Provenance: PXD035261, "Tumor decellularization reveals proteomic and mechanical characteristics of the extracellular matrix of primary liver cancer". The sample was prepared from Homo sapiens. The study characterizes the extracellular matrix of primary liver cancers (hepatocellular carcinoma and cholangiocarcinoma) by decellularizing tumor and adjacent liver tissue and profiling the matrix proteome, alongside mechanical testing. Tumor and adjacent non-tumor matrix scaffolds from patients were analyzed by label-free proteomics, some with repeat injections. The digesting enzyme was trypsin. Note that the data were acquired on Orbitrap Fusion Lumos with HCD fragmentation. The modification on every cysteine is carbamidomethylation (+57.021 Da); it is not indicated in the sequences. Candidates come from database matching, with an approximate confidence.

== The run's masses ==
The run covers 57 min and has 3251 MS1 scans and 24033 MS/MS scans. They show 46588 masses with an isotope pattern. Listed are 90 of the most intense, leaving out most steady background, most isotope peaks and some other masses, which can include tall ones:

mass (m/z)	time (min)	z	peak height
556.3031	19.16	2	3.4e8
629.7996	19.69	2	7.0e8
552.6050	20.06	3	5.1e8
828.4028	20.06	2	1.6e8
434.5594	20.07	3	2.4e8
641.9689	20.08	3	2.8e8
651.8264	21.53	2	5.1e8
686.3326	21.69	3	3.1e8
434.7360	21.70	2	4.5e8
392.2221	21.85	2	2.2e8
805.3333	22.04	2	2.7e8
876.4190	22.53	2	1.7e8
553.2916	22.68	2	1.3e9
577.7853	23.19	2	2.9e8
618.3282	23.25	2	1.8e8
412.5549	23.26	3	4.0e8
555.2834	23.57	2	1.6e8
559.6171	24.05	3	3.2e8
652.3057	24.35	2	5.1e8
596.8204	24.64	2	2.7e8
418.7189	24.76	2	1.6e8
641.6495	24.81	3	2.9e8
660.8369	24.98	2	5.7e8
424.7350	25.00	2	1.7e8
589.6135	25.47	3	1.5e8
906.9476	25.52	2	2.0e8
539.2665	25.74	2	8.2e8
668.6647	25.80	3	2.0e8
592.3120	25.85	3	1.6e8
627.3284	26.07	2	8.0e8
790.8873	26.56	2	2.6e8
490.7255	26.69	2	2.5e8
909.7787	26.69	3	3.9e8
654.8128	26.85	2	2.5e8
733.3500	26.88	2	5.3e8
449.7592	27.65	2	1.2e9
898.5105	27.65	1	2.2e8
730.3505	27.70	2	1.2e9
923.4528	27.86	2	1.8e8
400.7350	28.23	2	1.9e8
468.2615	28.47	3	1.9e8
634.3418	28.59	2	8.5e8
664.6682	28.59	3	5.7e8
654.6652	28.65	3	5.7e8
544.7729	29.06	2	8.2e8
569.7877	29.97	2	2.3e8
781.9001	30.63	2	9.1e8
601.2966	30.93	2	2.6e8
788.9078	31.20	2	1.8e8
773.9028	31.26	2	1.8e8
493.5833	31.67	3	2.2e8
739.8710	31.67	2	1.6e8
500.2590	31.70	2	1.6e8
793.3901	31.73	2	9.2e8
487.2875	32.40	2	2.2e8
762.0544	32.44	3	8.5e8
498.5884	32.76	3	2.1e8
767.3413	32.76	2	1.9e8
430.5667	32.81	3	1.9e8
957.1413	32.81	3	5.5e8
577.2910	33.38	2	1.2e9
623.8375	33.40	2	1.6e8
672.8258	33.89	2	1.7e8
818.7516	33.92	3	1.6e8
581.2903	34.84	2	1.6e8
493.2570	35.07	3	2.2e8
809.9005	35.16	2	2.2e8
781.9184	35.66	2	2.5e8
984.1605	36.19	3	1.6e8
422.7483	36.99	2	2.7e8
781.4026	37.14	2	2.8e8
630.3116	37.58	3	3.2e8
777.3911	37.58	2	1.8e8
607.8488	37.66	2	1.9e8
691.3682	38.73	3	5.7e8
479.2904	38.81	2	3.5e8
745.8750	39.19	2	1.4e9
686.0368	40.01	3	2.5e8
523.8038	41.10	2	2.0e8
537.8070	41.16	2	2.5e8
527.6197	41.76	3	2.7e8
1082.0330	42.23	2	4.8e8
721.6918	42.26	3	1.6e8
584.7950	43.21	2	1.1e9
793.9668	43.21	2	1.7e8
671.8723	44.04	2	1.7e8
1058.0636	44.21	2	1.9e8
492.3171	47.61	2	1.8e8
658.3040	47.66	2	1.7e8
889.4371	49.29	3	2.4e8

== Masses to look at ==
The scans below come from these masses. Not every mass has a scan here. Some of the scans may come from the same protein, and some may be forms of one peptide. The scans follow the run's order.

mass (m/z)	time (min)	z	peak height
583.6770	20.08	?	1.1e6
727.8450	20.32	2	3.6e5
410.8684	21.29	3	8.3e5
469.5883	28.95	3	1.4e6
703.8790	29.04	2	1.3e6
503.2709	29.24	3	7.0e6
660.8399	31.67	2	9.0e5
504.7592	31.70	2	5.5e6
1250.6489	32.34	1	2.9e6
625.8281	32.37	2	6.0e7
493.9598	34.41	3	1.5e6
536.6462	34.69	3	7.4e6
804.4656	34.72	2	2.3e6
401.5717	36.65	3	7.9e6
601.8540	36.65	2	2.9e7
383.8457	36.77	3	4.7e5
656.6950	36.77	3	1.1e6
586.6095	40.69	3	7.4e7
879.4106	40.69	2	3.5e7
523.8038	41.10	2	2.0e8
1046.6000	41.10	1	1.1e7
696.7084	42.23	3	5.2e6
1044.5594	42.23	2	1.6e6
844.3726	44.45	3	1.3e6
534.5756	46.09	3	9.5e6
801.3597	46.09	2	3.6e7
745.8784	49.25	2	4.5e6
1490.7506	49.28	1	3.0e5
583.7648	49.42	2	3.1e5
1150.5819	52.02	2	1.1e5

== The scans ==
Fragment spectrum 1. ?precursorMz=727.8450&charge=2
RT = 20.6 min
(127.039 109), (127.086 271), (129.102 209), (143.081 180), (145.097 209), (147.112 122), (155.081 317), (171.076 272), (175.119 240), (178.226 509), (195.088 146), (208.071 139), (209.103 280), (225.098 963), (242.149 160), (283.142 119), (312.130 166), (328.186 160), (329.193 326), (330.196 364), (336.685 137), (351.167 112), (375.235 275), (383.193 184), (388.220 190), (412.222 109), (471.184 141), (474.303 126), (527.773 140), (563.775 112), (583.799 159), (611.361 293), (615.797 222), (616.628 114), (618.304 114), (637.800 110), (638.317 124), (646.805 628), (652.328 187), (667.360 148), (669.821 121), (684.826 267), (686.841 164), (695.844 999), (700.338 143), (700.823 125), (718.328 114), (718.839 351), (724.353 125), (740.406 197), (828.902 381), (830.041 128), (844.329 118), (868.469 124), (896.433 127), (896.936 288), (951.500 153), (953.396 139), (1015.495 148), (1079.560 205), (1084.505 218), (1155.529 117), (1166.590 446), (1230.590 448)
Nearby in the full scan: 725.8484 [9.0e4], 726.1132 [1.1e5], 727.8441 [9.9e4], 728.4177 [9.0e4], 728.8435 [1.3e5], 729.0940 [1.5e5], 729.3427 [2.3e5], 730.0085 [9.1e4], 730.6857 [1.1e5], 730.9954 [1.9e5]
Best hit: SHSQM(+15.99)QEHVSLR (prob. 0.99)
From: Collagen alpha-1(VI) chain (COL6A1, P12109)
Annotated peaks:
ion	m/z
y1	175.119
b2	225.098
b3	312.130
y3	375.235
y4	474.303
y9-NH3²⁺	563.775
y10-CH4SO²⁺	583.799
y5	611.361
y10²⁺	615.797
prec-CH4SO²⁺	695.844
prec-H2O²⁺	718.839
y6	740.406
b7	844.329
y7	868.469
y8-CH4SO	951.500
y8	1015.495
y9-CH4SO	1079.560
y10-CH4SO	1166.590
y10	1230.590

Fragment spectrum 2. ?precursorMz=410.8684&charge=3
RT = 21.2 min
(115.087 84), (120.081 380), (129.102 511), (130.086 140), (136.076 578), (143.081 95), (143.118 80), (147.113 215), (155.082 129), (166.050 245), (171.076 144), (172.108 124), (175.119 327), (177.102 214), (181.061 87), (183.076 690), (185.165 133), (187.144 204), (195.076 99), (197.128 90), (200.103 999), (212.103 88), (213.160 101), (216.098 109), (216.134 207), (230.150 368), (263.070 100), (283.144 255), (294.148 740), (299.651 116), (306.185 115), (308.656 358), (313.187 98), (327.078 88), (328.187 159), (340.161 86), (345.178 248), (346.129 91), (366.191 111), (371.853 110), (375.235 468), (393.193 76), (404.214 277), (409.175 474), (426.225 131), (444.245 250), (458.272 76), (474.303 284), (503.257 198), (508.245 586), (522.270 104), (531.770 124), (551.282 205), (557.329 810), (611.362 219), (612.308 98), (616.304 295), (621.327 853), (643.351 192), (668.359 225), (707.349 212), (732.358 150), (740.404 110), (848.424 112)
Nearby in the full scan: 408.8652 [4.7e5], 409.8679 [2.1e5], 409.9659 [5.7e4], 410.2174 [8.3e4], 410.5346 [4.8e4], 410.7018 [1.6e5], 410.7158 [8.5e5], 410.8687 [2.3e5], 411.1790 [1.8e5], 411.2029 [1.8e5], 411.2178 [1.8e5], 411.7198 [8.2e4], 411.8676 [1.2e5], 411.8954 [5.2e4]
Compared with scan 1, this peptide measures about 224.09 Da lighter. Recurring here: that scan's y1, y3, y4, y5 and y6.
Best hit: SQM(+15.99)QEHVSLR (prob. 0.90)
From: Collagen alpha-1(VI) chain (COL6A1, P12109)
Annotated peaks:
ion	m/z
y1	175.119
b2	216.098
y5²⁺	306.185
y3	375.235
y7-NH3²⁺	426.225
y4	474.303
y5	611.362
y6	740.404

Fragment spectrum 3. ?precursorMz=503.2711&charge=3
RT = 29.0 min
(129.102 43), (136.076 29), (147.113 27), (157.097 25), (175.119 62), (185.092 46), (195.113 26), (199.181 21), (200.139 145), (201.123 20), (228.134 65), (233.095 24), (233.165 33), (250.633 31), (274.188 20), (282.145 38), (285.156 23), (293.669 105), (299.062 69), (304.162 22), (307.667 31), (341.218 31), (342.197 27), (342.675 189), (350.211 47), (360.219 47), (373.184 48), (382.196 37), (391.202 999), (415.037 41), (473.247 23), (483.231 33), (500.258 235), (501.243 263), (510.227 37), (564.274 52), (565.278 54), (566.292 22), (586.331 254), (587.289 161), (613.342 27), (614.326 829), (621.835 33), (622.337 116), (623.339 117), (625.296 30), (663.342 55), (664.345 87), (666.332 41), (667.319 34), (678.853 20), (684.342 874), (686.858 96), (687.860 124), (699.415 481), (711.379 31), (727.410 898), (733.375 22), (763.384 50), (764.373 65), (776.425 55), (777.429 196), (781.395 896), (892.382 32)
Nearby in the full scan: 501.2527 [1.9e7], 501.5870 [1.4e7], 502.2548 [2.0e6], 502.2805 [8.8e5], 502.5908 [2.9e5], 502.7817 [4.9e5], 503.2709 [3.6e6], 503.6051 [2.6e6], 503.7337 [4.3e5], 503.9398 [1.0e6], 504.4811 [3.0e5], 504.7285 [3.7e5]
Best hit: TRDQLLPPSPNNR (prob. 0.99)
From: Collagen alpha-1(VI) chain (COL6A1, P12109)
Annotated peaks:
ion	m/z
int(PS-CO)	157.097
y1	175.119
int(PS)	185.092
int(PP)	195.113
y4²⁺	250.633
int(PPS)	282.145
b5²⁺	307.667
y6²⁺	342.675
b3	373.184
y7-H2O²⁺	382.196
y7²⁺	391.202
a4	473.247
b4-H2O	483.231
y4	500.258
b4	501.243
int(PSPNN)	510.227
a5	586.331
y5	587.289
b5	614.326
y6-H2O	666.332
y6-NH3	667.319
y6	684.342
a6	699.415
b6	727.410
y7-H2O	763.384
y7-NH3	764.373
y7	781.395

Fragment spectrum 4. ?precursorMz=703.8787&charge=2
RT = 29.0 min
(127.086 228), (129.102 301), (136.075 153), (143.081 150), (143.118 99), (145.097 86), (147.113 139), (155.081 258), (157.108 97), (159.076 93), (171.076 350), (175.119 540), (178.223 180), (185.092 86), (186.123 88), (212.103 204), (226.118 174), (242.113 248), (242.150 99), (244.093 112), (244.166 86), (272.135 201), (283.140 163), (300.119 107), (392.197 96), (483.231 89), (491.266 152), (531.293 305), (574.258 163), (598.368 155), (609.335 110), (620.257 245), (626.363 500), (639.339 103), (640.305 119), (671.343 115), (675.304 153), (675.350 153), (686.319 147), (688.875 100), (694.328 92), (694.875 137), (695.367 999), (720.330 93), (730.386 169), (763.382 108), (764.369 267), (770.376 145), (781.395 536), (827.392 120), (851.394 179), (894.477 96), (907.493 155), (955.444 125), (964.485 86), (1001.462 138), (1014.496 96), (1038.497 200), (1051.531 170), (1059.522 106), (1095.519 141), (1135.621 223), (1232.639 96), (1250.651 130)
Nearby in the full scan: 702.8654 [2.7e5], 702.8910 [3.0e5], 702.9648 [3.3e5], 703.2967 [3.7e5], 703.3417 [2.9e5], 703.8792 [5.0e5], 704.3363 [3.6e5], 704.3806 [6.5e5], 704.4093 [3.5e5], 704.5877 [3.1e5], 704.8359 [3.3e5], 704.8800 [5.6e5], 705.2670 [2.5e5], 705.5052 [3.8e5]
Against scan 3, this peptide measures about 101.05 Da lighter. Recurring here: scan 3's y1 and y7. Shifted by that mass: that scan's b3 to 272.135 (b2 here), b6 to 626.363 (b5 here).
Best hit: RDQLLPPSPNNR (prob. 0.99)
From: Collagen alpha-1(VI) chain (COL6A1, P12109)
Annotated peaks:
ion	m/z
y1-H2O	157.108
y1	175.119
b2	272.135
y4-NH3	483.231
a5	598.368
b5-NH3	609.335
b5	626.363
prec-H2O²⁺	694.875
prec-NH3²⁺	695.367
y7-H2O	763.382
y7-NH3	764.369
y7	781.395
y8	894.477
b8	907.493
y10	1135.621
b11	1232.639
y11	1250.651

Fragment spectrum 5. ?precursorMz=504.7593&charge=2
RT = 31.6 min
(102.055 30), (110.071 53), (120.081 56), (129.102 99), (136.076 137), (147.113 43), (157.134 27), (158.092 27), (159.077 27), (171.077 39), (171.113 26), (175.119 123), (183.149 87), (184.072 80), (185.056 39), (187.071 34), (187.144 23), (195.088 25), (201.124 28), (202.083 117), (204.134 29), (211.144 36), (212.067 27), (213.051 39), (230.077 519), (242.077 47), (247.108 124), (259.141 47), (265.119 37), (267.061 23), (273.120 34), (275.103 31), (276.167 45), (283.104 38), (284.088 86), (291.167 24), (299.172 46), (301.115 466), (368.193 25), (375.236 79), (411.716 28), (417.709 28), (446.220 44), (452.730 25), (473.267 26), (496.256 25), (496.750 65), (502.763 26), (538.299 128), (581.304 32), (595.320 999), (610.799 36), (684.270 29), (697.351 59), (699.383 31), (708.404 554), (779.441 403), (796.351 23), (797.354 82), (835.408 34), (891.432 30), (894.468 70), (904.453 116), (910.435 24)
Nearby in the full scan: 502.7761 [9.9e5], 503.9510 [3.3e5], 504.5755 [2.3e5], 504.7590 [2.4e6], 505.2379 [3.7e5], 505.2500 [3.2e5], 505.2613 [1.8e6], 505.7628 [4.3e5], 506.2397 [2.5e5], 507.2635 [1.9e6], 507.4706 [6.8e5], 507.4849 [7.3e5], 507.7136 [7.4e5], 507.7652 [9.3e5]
Best hit: NDALGYVTR (prob. 0.99)
From: Collagen alpha-1(VI) chain (COL6A1, P12109)
Annotated peaks:
ion	m/z
immonium Y	136.076
y1-NH3	158.092
int(DA-CO)	159.077
int(LG)	171.113
y1	175.119
int(DA)	187.071
int(VT)	201.124
a2	202.083
b2-H2O	212.067
b2-NH3	213.051
b2	230.077
y2-NH3	259.141
a3	273.120
y2	276.167
b3-H2O	283.104
b3-NH3	284.088
b3	301.115
y3	375.236
y4	538.299
y5	595.320
y6	708.404
y7	779.441
y8	894.468

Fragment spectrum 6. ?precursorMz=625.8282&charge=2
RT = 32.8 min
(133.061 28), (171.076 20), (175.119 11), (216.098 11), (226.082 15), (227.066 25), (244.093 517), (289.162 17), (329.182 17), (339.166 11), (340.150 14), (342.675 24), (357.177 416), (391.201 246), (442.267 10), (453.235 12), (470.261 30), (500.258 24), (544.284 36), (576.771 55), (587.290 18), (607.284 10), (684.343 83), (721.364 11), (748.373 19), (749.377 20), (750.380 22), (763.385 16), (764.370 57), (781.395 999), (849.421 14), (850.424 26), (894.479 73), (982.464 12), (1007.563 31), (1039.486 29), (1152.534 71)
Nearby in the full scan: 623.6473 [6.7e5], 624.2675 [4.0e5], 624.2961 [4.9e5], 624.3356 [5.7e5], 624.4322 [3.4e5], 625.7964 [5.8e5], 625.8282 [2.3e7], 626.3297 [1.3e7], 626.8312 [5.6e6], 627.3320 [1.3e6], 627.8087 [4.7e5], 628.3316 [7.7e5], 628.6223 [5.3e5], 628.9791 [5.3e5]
Compared with scan 4, the neutral mass is about 156.10 Da lighter. Shared peaks include that scan's y1, y7 and y8. Shifted by that mass: that scan's b5 to 470.261 (b4 here).
Best hit: DQLLPPSPNNR (prob. 0.99)
From: Collagen alpha-1(VI) chain (COL6A1, P12109)
Annotated peaks:
ion	m/z
y1	175.119
a2	216.098
b2-H2O	226.082
b2-NH3	227.066
b2	244.093
y2	289.162
a3	329.182
b3-H2O	339.166
b3-NH3	340.150
y6²⁺	342.675
b3	357.177
y7²⁺	391.201
a4	442.267
b4-NH3	453.235
b4	470.261
y4	500.258
y5	587.290
int(PPSPNN)	607.284
y6	684.343
y7-H2O	763.385
y7-NH3	764.370
y7	781.395
y8	894.479
y9	1007.563

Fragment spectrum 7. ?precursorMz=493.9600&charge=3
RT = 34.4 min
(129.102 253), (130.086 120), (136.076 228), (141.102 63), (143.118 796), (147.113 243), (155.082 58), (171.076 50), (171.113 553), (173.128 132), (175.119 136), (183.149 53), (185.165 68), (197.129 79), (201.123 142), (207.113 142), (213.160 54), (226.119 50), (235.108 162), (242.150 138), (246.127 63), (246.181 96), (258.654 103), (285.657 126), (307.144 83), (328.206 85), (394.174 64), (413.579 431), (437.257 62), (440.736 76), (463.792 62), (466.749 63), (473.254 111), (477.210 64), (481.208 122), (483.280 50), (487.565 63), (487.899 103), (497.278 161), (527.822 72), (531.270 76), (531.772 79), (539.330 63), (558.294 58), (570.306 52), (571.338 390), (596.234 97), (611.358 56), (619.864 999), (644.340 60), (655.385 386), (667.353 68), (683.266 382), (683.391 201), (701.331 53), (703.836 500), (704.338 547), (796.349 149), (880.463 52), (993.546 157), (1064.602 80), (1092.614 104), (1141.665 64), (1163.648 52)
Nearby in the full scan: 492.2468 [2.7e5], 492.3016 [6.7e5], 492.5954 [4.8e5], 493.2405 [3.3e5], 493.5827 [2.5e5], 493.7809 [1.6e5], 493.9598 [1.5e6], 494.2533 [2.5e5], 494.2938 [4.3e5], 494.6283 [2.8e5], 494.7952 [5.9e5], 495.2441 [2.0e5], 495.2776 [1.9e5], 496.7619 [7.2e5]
Best hit: GLAPSQGRPGLSLVK (prob. 0.99)
From: Collagen alpha-1(VI) chain (COL6A1, P12109)
Annotated peaks:
ion	m/z
y1-H2O	129.102
y1-NH3	130.086
a2	143.118
y1	147.113
b2	171.113
b3	242.150
y2	246.181
y12³⁺	413.579
y13³⁺	437.257
y9²⁺	463.792
y10²⁺	527.822
y11²⁺	571.338
y12²⁺	619.864
y13²⁺	655.385
y11	1141.665

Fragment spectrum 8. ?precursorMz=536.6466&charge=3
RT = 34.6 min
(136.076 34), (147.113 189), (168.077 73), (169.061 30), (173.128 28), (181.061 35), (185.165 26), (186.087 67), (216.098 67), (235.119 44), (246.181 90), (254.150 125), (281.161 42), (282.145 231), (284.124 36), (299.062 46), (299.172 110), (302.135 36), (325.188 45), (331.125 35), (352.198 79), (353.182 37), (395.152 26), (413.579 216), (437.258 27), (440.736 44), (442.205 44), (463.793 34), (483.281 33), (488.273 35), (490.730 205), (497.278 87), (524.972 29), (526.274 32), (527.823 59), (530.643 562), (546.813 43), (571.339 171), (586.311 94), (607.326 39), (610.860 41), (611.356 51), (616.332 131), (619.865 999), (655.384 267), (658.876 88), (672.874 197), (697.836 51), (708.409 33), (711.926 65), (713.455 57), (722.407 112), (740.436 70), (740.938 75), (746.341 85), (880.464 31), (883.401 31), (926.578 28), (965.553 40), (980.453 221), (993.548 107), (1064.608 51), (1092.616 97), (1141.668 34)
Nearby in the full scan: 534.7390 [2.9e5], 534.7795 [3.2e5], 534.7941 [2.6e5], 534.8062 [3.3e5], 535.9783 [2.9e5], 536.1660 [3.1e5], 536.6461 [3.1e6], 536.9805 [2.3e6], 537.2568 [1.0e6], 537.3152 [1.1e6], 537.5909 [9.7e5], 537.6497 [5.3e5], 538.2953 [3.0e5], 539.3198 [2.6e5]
Against scan 7, this peptide measures about 128.06 Da heavier. The peaks in common include scan 7's y2, y9²⁺, y10²⁺, y11, y11²⁺, y12²⁺, y13²⁺ and y13³⁺. Shifted by that mass: scan 7's b2 to 299.172 (b3 here).
Best hit: QGLAPSQGRPGLSLVK (prob. 0.99)
From: Collagen alpha-1(VI) chain (COL6A1, P12109)
Annotated peaks:
ion	m/z
y1	147.113
b2-H2O	168.077
b2-NH3	169.061
b2	186.087
int(SQ)	216.098
y2	246.181
b3-H2O	281.161
b3-NH3	282.145
b3	299.172
b4-H2O	352.198
b4-NH3	353.182
y13³⁺	437.258
y9²⁺	463.793
int(PSQGR)	526.274
y10²⁺	527.823
prec-H2O³⁺	530.643
y11²⁺	571.339
y12-H2O²⁺	610.860
y12-NH3²⁺	611.356
b13-H2O²⁺	616.332
y12²⁺	619.865
y13²⁺	655.384
b14-H2O²⁺	672.874
y14²⁺	711.926
y7	713.455
b15-H2O²⁺	722.407
y15²⁺	740.436
y15²⁺ M+1	740.938
y9	926.578
y11	1141.668

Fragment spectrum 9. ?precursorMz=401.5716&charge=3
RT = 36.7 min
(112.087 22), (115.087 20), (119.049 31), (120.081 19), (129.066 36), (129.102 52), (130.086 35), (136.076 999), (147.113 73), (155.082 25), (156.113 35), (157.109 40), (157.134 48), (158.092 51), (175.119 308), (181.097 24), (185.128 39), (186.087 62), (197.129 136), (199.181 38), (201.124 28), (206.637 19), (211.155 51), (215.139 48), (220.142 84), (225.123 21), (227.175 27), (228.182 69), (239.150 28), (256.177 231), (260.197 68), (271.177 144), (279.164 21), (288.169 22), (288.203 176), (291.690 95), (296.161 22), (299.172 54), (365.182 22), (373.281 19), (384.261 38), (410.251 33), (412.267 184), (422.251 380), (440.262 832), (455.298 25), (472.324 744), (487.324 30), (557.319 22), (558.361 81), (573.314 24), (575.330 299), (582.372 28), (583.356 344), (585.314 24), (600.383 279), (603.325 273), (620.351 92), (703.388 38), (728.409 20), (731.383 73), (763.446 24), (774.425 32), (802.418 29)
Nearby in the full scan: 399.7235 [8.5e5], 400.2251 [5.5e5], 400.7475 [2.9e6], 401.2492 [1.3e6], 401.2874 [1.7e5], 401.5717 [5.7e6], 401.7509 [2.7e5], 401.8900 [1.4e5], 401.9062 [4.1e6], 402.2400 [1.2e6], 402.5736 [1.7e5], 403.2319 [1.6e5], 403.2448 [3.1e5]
Best hit: RVPSYQALLR (prob. 0.99)
From: Collagen alpha-1(VI) chain (COL6A1, P12109)
Annotated peaks:
ion	m/z
immonium R-NH3	112.087
b2-NH3²⁺	120.081
immonium Y	136.076
y1-H2O	157.109
int(AL-CO)	157.134
y1-NH3	158.092
y1	175.119
int(AL)	185.128
int(VP)	197.129
int(LL-CO)	199.181
int(LL)	227.175
a2	228.182
b2-NH3	239.150
b2	256.177
y2-NH3	271.177
y2	288.203
y3-NH3	384.261
a4	412.267
b4-H2O	422.251
b4	440.262
y4-NH3	455.298
y4	472.324
a5	575.330
y5-NH3	583.356
b5-H2O	585.314
y5	600.383
b5	603.325
a6	703.388
b6	731.383
y6	763.446
a7	774.425
b7	802.418

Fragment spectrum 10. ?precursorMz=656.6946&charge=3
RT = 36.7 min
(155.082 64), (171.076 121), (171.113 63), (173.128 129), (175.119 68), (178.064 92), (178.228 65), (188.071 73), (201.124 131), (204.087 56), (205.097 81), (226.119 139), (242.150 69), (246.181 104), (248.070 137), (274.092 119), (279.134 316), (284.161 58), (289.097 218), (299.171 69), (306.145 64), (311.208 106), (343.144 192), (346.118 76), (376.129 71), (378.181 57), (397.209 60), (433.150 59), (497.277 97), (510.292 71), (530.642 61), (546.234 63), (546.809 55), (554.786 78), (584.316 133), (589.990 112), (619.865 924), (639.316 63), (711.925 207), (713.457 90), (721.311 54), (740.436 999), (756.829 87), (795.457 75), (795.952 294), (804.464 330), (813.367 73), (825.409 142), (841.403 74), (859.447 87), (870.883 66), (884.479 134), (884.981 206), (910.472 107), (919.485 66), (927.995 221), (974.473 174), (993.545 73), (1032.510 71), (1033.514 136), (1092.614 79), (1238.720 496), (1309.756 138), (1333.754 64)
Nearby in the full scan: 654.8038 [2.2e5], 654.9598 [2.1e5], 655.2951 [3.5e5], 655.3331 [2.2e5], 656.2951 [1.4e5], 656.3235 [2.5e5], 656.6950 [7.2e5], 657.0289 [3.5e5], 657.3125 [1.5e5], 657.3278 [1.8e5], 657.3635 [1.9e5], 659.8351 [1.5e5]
Compared with scan 8, this peptide measures about 360.14 Da heavier. Shared peaks include that scan's y2, y7, y12²⁺, y14²⁺ and y15²⁺. Shifted by that mass: scan 8's b2 to 546.234 (b5 here).
Best hit: ISCQGLAPSQGRPGLSLVK (prob. 0.99)
From: Collagen alpha-1(VI) chain (COL6A1, P12109)
Annotated peaks:
ion	m/z
int(PG)	155.082
int(GL)	171.113
a2	173.128
b2	201.124
int(GLA)	242.150
y2	246.181
int(SC)	248.070
int(CQ)	289.097
int(QGL)	299.171
b3-H2O	343.144
int(CQG)	346.118
int(SCQ)	376.129
int(SCQG)	433.150
b5	546.234
y17³⁺	589.990
y12²⁺	619.865
y14²⁺	711.925
y7	713.457
y15²⁺	740.436
y16-H2O²⁺	795.457
y16-NH3²⁺	795.952
y16²⁺	804.464
y17²⁺	884.479
y17²⁺ M+1	884.981
y18-NH3²⁺	919.485
y18²⁺	927.995
y12	1238.720
y13	1309.756

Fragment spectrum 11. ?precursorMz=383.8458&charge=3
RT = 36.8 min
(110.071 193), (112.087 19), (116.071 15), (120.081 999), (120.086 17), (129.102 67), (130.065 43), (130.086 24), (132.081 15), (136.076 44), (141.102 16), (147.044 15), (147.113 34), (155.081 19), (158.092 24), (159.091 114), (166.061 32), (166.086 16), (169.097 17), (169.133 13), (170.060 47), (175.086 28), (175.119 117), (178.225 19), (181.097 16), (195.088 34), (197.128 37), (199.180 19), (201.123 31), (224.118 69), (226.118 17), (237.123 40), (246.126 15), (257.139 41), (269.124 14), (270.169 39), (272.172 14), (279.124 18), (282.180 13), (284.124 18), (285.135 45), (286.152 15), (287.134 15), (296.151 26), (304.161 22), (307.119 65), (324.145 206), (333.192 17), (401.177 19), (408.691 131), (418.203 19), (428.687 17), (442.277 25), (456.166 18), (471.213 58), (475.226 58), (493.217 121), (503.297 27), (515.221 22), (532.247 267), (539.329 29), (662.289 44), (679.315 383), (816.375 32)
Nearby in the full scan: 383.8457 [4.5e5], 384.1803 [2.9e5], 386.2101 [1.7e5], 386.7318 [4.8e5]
Best hit: FWHFGGNER (prob. 0.99)
From: Glycine N-acyltransferase (GLYAT, Q6IB77)
Annotated peaks:
ion	m/z
immonium H	110.071
immonium R-NH3	112.087
immonium F	120.081
y1-NH3	158.092
immonium W	159.091
y1	175.119
int(HF-CO)	257.139
int(HF)	285.135
y2-H2O	286.152
y2-NH3	287.134
int(WH-CO)	296.151
y2	304.161
int(WH)	324.145
y3-NH3	401.177
y7²⁺	408.691
y3	418.203
b3	471.213
y4	475.226
y8-NH3²⁺	493.217
y5-NH3	515.221
y5	532.247
y6-NH3	662.289
y6	679.315
y7	816.375

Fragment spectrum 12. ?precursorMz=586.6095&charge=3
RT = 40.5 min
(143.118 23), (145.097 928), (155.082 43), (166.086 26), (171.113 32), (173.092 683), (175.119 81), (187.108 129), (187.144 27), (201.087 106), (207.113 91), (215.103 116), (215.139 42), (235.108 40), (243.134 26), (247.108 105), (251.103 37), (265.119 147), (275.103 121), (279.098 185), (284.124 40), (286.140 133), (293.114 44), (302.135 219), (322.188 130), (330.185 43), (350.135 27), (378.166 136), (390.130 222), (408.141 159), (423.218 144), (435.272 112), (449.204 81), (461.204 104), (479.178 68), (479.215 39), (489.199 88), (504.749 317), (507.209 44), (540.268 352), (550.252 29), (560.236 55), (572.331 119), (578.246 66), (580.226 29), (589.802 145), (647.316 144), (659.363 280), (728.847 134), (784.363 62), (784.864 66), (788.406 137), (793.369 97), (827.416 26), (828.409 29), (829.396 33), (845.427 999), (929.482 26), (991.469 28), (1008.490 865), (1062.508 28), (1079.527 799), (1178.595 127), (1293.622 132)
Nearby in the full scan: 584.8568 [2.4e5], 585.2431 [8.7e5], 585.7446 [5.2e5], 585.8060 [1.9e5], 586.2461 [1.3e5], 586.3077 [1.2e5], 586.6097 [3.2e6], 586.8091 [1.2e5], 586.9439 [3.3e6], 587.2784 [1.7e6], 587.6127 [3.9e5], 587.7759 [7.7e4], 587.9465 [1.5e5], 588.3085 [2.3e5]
Best hit: TAEYDVAYGESHLFR (prob. 0.99)
From: Collagen alpha-1(VI) chain (COL6A1, P12109)
Annotated peaks:
ion	m/z
int(VA-CO)	143.118
a2	145.097
b2-H2O	155.082
int(VA)	171.113
b2	173.092
y1	175.119
int(DV-CO)	187.108
int(AE)	201.087
int(AY-CO)	207.113
int(DV)	215.103
int(AY)	235.108
int(YD-CO)	251.103
int(EY-CO)	265.119
int(EY-H2O)	275.103
int(YD)	279.098
b3-H2O	284.124
int(DVA)	286.140
int(EY)	293.114
b3	302.135
y2	322.188
y5²⁺	330.185
int(YGE)	350.135
int(YDV)	378.166
int(EYD-H2O)	390.130
int(EYD)	408.141
y7²⁺	423.218
y3	435.272
int(YDVA)	449.204
int(AEYD)	479.178
y8²⁺	504.749
int(EYDV)	507.209
y9²⁺	540.268
y4	572.331
b5	580.226
y10²⁺	589.802
y11²⁺	647.316
y5	659.363
y12²⁺	728.847
y13-H2O²⁺	784.363
y13-H2O²⁺ M+1	784.864
y6	788.406
y13²⁺	793.369
y7-H2O	827.416
y7	845.427
y8-NH3	991.469
y8	1008.490
y9-NH3	1062.508
y9	1079.527
y10	1178.595
y11	1293.622

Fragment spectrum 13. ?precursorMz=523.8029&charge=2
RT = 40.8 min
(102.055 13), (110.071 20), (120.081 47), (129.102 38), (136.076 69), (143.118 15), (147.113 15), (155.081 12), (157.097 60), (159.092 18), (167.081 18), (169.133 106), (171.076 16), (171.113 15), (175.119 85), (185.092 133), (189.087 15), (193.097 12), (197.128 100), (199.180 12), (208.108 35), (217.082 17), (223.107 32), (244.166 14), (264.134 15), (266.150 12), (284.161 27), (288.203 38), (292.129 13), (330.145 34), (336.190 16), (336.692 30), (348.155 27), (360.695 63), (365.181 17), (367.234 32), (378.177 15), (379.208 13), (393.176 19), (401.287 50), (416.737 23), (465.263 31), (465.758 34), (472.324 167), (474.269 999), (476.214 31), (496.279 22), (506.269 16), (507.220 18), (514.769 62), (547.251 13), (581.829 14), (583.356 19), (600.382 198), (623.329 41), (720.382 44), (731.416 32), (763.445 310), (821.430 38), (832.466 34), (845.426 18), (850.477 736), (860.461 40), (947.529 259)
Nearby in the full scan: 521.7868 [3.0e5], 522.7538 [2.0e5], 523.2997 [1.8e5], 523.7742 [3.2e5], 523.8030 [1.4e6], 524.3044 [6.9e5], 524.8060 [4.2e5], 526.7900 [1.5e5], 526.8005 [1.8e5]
Compared with scan 9, this peptide measures about 156.10 Da lighter. The peaks in common include that scan's y1, y2, y4, y5 and y6. Shifted by that mass: scan 9's b4 to 284.161 (b3 here).
Best hit: VPSYQALLR (prob. 0.99)
From: Collagen alpha-1(VI) chain (COL6A1, P12109)
Annotated peaks:
ion	m/z
immonium Y	136.076
int(PS-CO)	157.097
int(PS-H2O)	167.081
a2	169.133
y1	175.119
int(PS)	185.092
b2	197.128
int(YQ-CO)	264.134
b3-H2O	266.150
b3	284.161
y2	288.203
int(YQ)	292.129
int(PSY-H2O)	330.145
int(PSY)	348.155
y3	401.287
y7-H2O²⁺	416.737
y8-H2O²⁺	465.263
y8-NH3²⁺	465.758
y4	472.324
y8²⁺	474.269
int(PSYQ)	476.214
int(PSYQA)	547.251
y5-NH3	583.356
y5	600.382
y6	763.445
y7-H2O	832.466
y7	850.477
y8	947.529

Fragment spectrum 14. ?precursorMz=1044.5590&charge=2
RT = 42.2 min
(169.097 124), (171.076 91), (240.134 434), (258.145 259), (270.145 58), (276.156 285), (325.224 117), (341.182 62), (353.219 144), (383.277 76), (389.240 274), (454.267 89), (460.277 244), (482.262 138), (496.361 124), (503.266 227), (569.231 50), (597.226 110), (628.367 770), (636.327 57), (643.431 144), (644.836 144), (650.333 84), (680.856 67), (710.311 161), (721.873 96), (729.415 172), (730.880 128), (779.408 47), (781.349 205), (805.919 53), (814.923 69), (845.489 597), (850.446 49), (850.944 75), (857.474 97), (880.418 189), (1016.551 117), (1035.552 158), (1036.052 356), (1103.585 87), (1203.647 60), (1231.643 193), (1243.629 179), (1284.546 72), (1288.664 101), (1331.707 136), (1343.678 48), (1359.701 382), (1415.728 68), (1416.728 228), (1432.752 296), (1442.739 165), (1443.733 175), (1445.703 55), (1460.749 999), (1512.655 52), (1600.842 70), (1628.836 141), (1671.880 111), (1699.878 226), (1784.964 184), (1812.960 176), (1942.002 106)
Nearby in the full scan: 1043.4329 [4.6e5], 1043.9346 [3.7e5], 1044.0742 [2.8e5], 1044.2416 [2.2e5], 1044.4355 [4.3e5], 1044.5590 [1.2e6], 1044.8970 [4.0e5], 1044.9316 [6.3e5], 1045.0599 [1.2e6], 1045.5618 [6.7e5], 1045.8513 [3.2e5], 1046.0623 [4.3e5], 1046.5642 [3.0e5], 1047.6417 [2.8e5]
Best hit: RLLLFSDGNSQGATPAAIEK (prob. 0.99)
From: Collagen alpha-1(VI) chain (COL6A1, P12109)
Annotated peaks:
ion	m/z
int(PA)	169.097
int(PAA)	240.134
y2-H2O	258.145
int(ATP)	270.145
y2	276.156
int(ATPA)	341.182
int(PAAI)	353.219
b3	383.277
y3	389.240
y4	460.277
int(PAAIE)	482.262
b4	496.361
y6	628.367
b12-NH3²⁺	636.327
b5	643.431
b12²⁺	644.836
b14-H2O²⁺	721.873
y7	729.415
b14²⁺	730.880
b15²⁺	779.408
b16-H2O²⁺	805.919
b16²⁺	814.923
b7	845.489
b17²⁺	850.446
b17²⁺ M+1	850.944
y9	857.474
b9	1016.551
prec-H2O²⁺	1035.552
prec-NH3²⁺	1036.052
b10	1103.585
a11	1203.647
b11	1231.643
y13	1243.629
b12	1288.664
a13	1331.707
b13	1359.701
a14	1432.752
b14-H2O	1442.739
b14-NH3	1443.733
b14	1460.749
a16	1600.842
b16	1628.836
a17	1671.880
b17	1699.878
a18	1784.964
b18	1812.960
b19	1942.002

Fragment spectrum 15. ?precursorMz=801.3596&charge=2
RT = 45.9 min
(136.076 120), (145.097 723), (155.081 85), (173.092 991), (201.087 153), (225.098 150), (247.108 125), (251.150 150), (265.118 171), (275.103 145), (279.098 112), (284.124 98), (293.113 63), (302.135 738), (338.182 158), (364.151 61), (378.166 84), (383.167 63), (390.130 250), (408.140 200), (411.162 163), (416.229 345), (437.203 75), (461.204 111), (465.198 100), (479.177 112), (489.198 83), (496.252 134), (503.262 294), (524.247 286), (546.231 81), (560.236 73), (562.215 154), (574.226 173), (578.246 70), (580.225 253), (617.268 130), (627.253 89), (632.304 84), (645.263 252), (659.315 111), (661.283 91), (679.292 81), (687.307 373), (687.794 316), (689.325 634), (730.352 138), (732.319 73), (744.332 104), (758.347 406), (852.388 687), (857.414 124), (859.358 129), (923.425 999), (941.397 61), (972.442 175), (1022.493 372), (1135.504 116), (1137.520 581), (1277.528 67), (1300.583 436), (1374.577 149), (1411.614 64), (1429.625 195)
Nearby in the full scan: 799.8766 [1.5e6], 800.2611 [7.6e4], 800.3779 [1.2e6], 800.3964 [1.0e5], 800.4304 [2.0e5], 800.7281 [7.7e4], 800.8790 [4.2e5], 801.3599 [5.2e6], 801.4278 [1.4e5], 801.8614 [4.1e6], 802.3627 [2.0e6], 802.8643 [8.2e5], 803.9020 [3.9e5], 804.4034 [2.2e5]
Compared with scan 12, this peptide measures about 156.10 Da lighter. The peaks in common include that scan's b2, b3 and b5. Shifted by that mass: scan 12's y4 to 416.229 (y3 here), y5 to 503.262 (y4 here), y6 to 632.304 (y5 here), y7 to 689.325 (y6 here), y8 to 852.388 (y7 here).
Best hit: TAEYDVAYGESHLF (prob. 0.99)
From: Collagen alpha-1(VI) chain (COL6A1, P12109)
Annotated peaks:
ion	m/z
immonium Y	136.076
a2	145.097
b2-H2O	155.081
b2	173.092
int(AE)	201.087
int(SH)	225.098
int(HL)	251.150
int(EY-CO)	265.118
int(EY-H2O)	275.103
int(YD)	279.098
b3-H2O	284.124
int(EY)	293.113
b3	302.135
int(SHL)	338.182
int(AEY)	364.151
int(YDV)	378.166
int(EYD-H2O)	390.130
int(EYD)	408.140
int(GESH)	411.162
y3	416.229
a4	437.203
b4	465.198
int(AEYD)	479.177
y4	503.262
b5-H2O	562.215
b5	580.225
y5	632.304
b6-H2O	661.283
b6	679.292
y6	689.325
b7-H2O	732.319
y7	852.388
y8	923.425
y9	1022.493
y10	1137.520
y11	1300.583
y12-H2O	1411.614
y12	1429.625

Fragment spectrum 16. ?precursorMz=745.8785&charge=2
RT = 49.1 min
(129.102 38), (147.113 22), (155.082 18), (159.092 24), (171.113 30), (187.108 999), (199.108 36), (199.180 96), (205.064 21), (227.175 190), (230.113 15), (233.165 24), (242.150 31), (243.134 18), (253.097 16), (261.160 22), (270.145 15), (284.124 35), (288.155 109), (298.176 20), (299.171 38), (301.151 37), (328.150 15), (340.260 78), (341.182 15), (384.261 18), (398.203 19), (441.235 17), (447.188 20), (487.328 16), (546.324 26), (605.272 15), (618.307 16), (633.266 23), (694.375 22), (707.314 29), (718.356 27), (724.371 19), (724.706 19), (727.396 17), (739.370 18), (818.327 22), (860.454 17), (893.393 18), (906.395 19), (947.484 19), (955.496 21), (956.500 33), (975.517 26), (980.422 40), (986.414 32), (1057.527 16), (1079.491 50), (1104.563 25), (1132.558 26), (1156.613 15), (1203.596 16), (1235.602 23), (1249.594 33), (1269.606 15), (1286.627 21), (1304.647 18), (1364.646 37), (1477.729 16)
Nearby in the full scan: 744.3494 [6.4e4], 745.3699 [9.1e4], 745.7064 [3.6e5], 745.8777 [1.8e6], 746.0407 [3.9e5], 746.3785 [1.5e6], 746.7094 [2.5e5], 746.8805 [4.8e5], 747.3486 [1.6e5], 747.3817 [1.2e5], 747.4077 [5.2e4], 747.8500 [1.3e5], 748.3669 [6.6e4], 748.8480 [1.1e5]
Best hit: LLLFSDGNSQGATPA (prob. 0.99)
From: Collagen alpha-1(VI) chain (COL6A1, P12109)
Annotated peaks:
ion	m/z
int(TP-CO)	171.113
y2	187.108
int(TP)	199.108
a2	199.180
b2	227.175
int(GAT)	230.113
int(LF-CO)	233.165
int(LF)	261.160
y3-H2O	270.145
y3	288.155
b3	340.260
y4-H2O	341.182
y5-H2O	398.203
b4	487.328
b8	860.454
b9	947.484
y11-H2O	986.414
b10-H2O	1057.527
a11	1104.563
b11	1132.558
b12	1203.596
b13-H2O	1286.627
b13	1304.647

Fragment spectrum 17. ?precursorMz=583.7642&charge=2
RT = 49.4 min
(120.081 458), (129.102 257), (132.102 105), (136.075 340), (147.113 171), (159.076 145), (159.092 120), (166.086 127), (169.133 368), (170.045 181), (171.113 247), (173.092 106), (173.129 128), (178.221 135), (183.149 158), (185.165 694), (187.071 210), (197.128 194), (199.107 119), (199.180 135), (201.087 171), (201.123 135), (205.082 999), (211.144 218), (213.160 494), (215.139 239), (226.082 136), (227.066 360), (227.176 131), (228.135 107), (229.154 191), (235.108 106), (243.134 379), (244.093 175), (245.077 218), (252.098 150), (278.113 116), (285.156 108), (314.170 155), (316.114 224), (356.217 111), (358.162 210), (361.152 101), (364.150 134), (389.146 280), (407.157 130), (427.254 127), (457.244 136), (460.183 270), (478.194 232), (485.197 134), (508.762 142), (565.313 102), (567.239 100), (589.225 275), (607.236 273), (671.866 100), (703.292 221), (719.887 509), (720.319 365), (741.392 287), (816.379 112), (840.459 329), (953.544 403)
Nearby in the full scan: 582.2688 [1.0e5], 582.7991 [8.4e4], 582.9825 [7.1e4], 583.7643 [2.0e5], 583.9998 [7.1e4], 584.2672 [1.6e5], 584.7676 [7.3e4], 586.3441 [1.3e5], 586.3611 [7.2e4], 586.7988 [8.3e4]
Best hit: ENYAELLEDA (prob. 0.99)
From: Collagen alpha-1(VI) chain (COL6A1, P12109)
Annotated peaks:
ion	m/z
immonium Y	136.075
y2-H2O	187.071
y2	205.082
b2-H2O	226.082
b2-NH3	227.066
b2	244.093
int(AEL)	314.170
y3-H2O	316.114
int(ELL)	356.217
int(LED)	358.162
int(YAE)	364.150
b3-H2O	389.146
b3	407.157
int(AELL)	427.254
b4-H2O	460.183
b4	478.194
b5-H2O	589.225
b5	607.236
b6-NH3	703.292
b6	720.319
b7-NH3	816.379

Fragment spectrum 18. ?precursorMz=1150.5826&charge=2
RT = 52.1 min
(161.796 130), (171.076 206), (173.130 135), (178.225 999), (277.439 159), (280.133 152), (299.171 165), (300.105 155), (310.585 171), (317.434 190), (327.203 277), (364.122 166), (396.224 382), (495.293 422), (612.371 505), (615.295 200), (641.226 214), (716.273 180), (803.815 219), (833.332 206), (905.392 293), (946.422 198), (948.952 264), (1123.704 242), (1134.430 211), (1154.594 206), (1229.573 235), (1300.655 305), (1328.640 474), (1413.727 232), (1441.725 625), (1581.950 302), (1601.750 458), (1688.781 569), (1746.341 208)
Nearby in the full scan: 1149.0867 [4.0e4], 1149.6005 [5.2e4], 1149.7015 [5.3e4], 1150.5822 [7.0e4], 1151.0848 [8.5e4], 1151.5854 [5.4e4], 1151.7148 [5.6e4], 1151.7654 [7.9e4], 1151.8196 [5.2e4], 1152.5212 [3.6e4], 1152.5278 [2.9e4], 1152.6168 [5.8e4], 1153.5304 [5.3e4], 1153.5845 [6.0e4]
Best hit: SDTQRDTTPLNVLCSPGIQVV (prob. 0.90)
From: Collagen alpha-1(VI) chain (COL6A1, P12109)
Annotated peaks:
ion	m/z
int(GIQ)	299.171
y3-H2O	327.203
int(PGIQ)	396.224
int(PGIQV)	495.293
y6	612.371
b11²⁺	615.295
b8	905.392
b11	1229.573
b12	1328.640
a13	1413.727
b13	1441.725
b14	1601.750
b15	1688.781

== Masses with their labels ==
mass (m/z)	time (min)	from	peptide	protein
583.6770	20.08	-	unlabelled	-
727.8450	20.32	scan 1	SHSQM(+15.99)QEHVSLR	COL6A1
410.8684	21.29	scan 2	SQM(+15.99)QEHVSLR	COL6A1
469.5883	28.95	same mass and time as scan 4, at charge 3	RDQLLPPSPNNR	COL6A1
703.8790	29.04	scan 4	RDQLLPPSPNNR	COL6A1
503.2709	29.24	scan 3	TRDQLLPPSPNNR	COL6A1
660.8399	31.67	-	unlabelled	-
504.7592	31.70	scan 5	NDALGYVTR	COL6A1
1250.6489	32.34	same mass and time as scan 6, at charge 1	DQLLPPSPNNR	COL6A1
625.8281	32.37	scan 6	DQLLPPSPNNR	COL6A1
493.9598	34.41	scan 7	GLAPSQGRPGLSLVK	COL6A1
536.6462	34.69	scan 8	QGLAPSQGRPGLSLVK	COL6A1
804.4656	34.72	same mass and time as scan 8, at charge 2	QGLAPSQGRPGLSLVK	COL6A1
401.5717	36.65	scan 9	RVPSYQALLR	COL6A1
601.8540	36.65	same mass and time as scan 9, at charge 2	RVPSYQALLR	COL6A1
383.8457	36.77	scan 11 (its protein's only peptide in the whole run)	FWHFGGNER	GLYAT (rests on one peptide)
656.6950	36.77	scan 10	ISCQGLAPSQGRPGLSLVK	COL6A1
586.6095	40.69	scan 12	TAEYDVAYGESHLFR	COL6A1
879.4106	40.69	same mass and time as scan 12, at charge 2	TAEYDVAYGESHLFR	COL6A1
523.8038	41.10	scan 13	VPSYQALLR	COL6A1
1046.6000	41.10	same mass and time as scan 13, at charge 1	VPSYQALLR	COL6A1
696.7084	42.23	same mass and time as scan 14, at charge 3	RLLLFSDGNSQGATPAAIEK	COL6A1
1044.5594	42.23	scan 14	RLLLFSDGNSQGATPAAIEK	COL6A1
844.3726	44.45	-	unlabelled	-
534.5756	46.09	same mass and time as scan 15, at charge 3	TAEYDVAYGESHLF	COL6A1
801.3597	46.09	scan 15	TAEYDVAYGESHLF	COL6A1
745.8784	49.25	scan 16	LLLFSDGNSQGATPA	COL6A1
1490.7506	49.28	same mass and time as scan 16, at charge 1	LLLFSDGNSQGATPA	COL6A1
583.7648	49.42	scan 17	ENYAELLEDA	COL6A1
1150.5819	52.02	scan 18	SDTQRDTTPLNVLCSPGIQVV	COL6A1

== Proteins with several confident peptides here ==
- Scans 1, 2, 3, 4, 5, 6, 7, 8, 9, 10, 12, 13, 14, 15, 16, 17 and 18: 17 peptides of Collagen alpha-1(VI) chain (COL6A1, P12109). These scans cover residues 666-677, 710-722, 732-752, 772-800, 917-925, 938-957 and 991-1014 of its 1028 residues.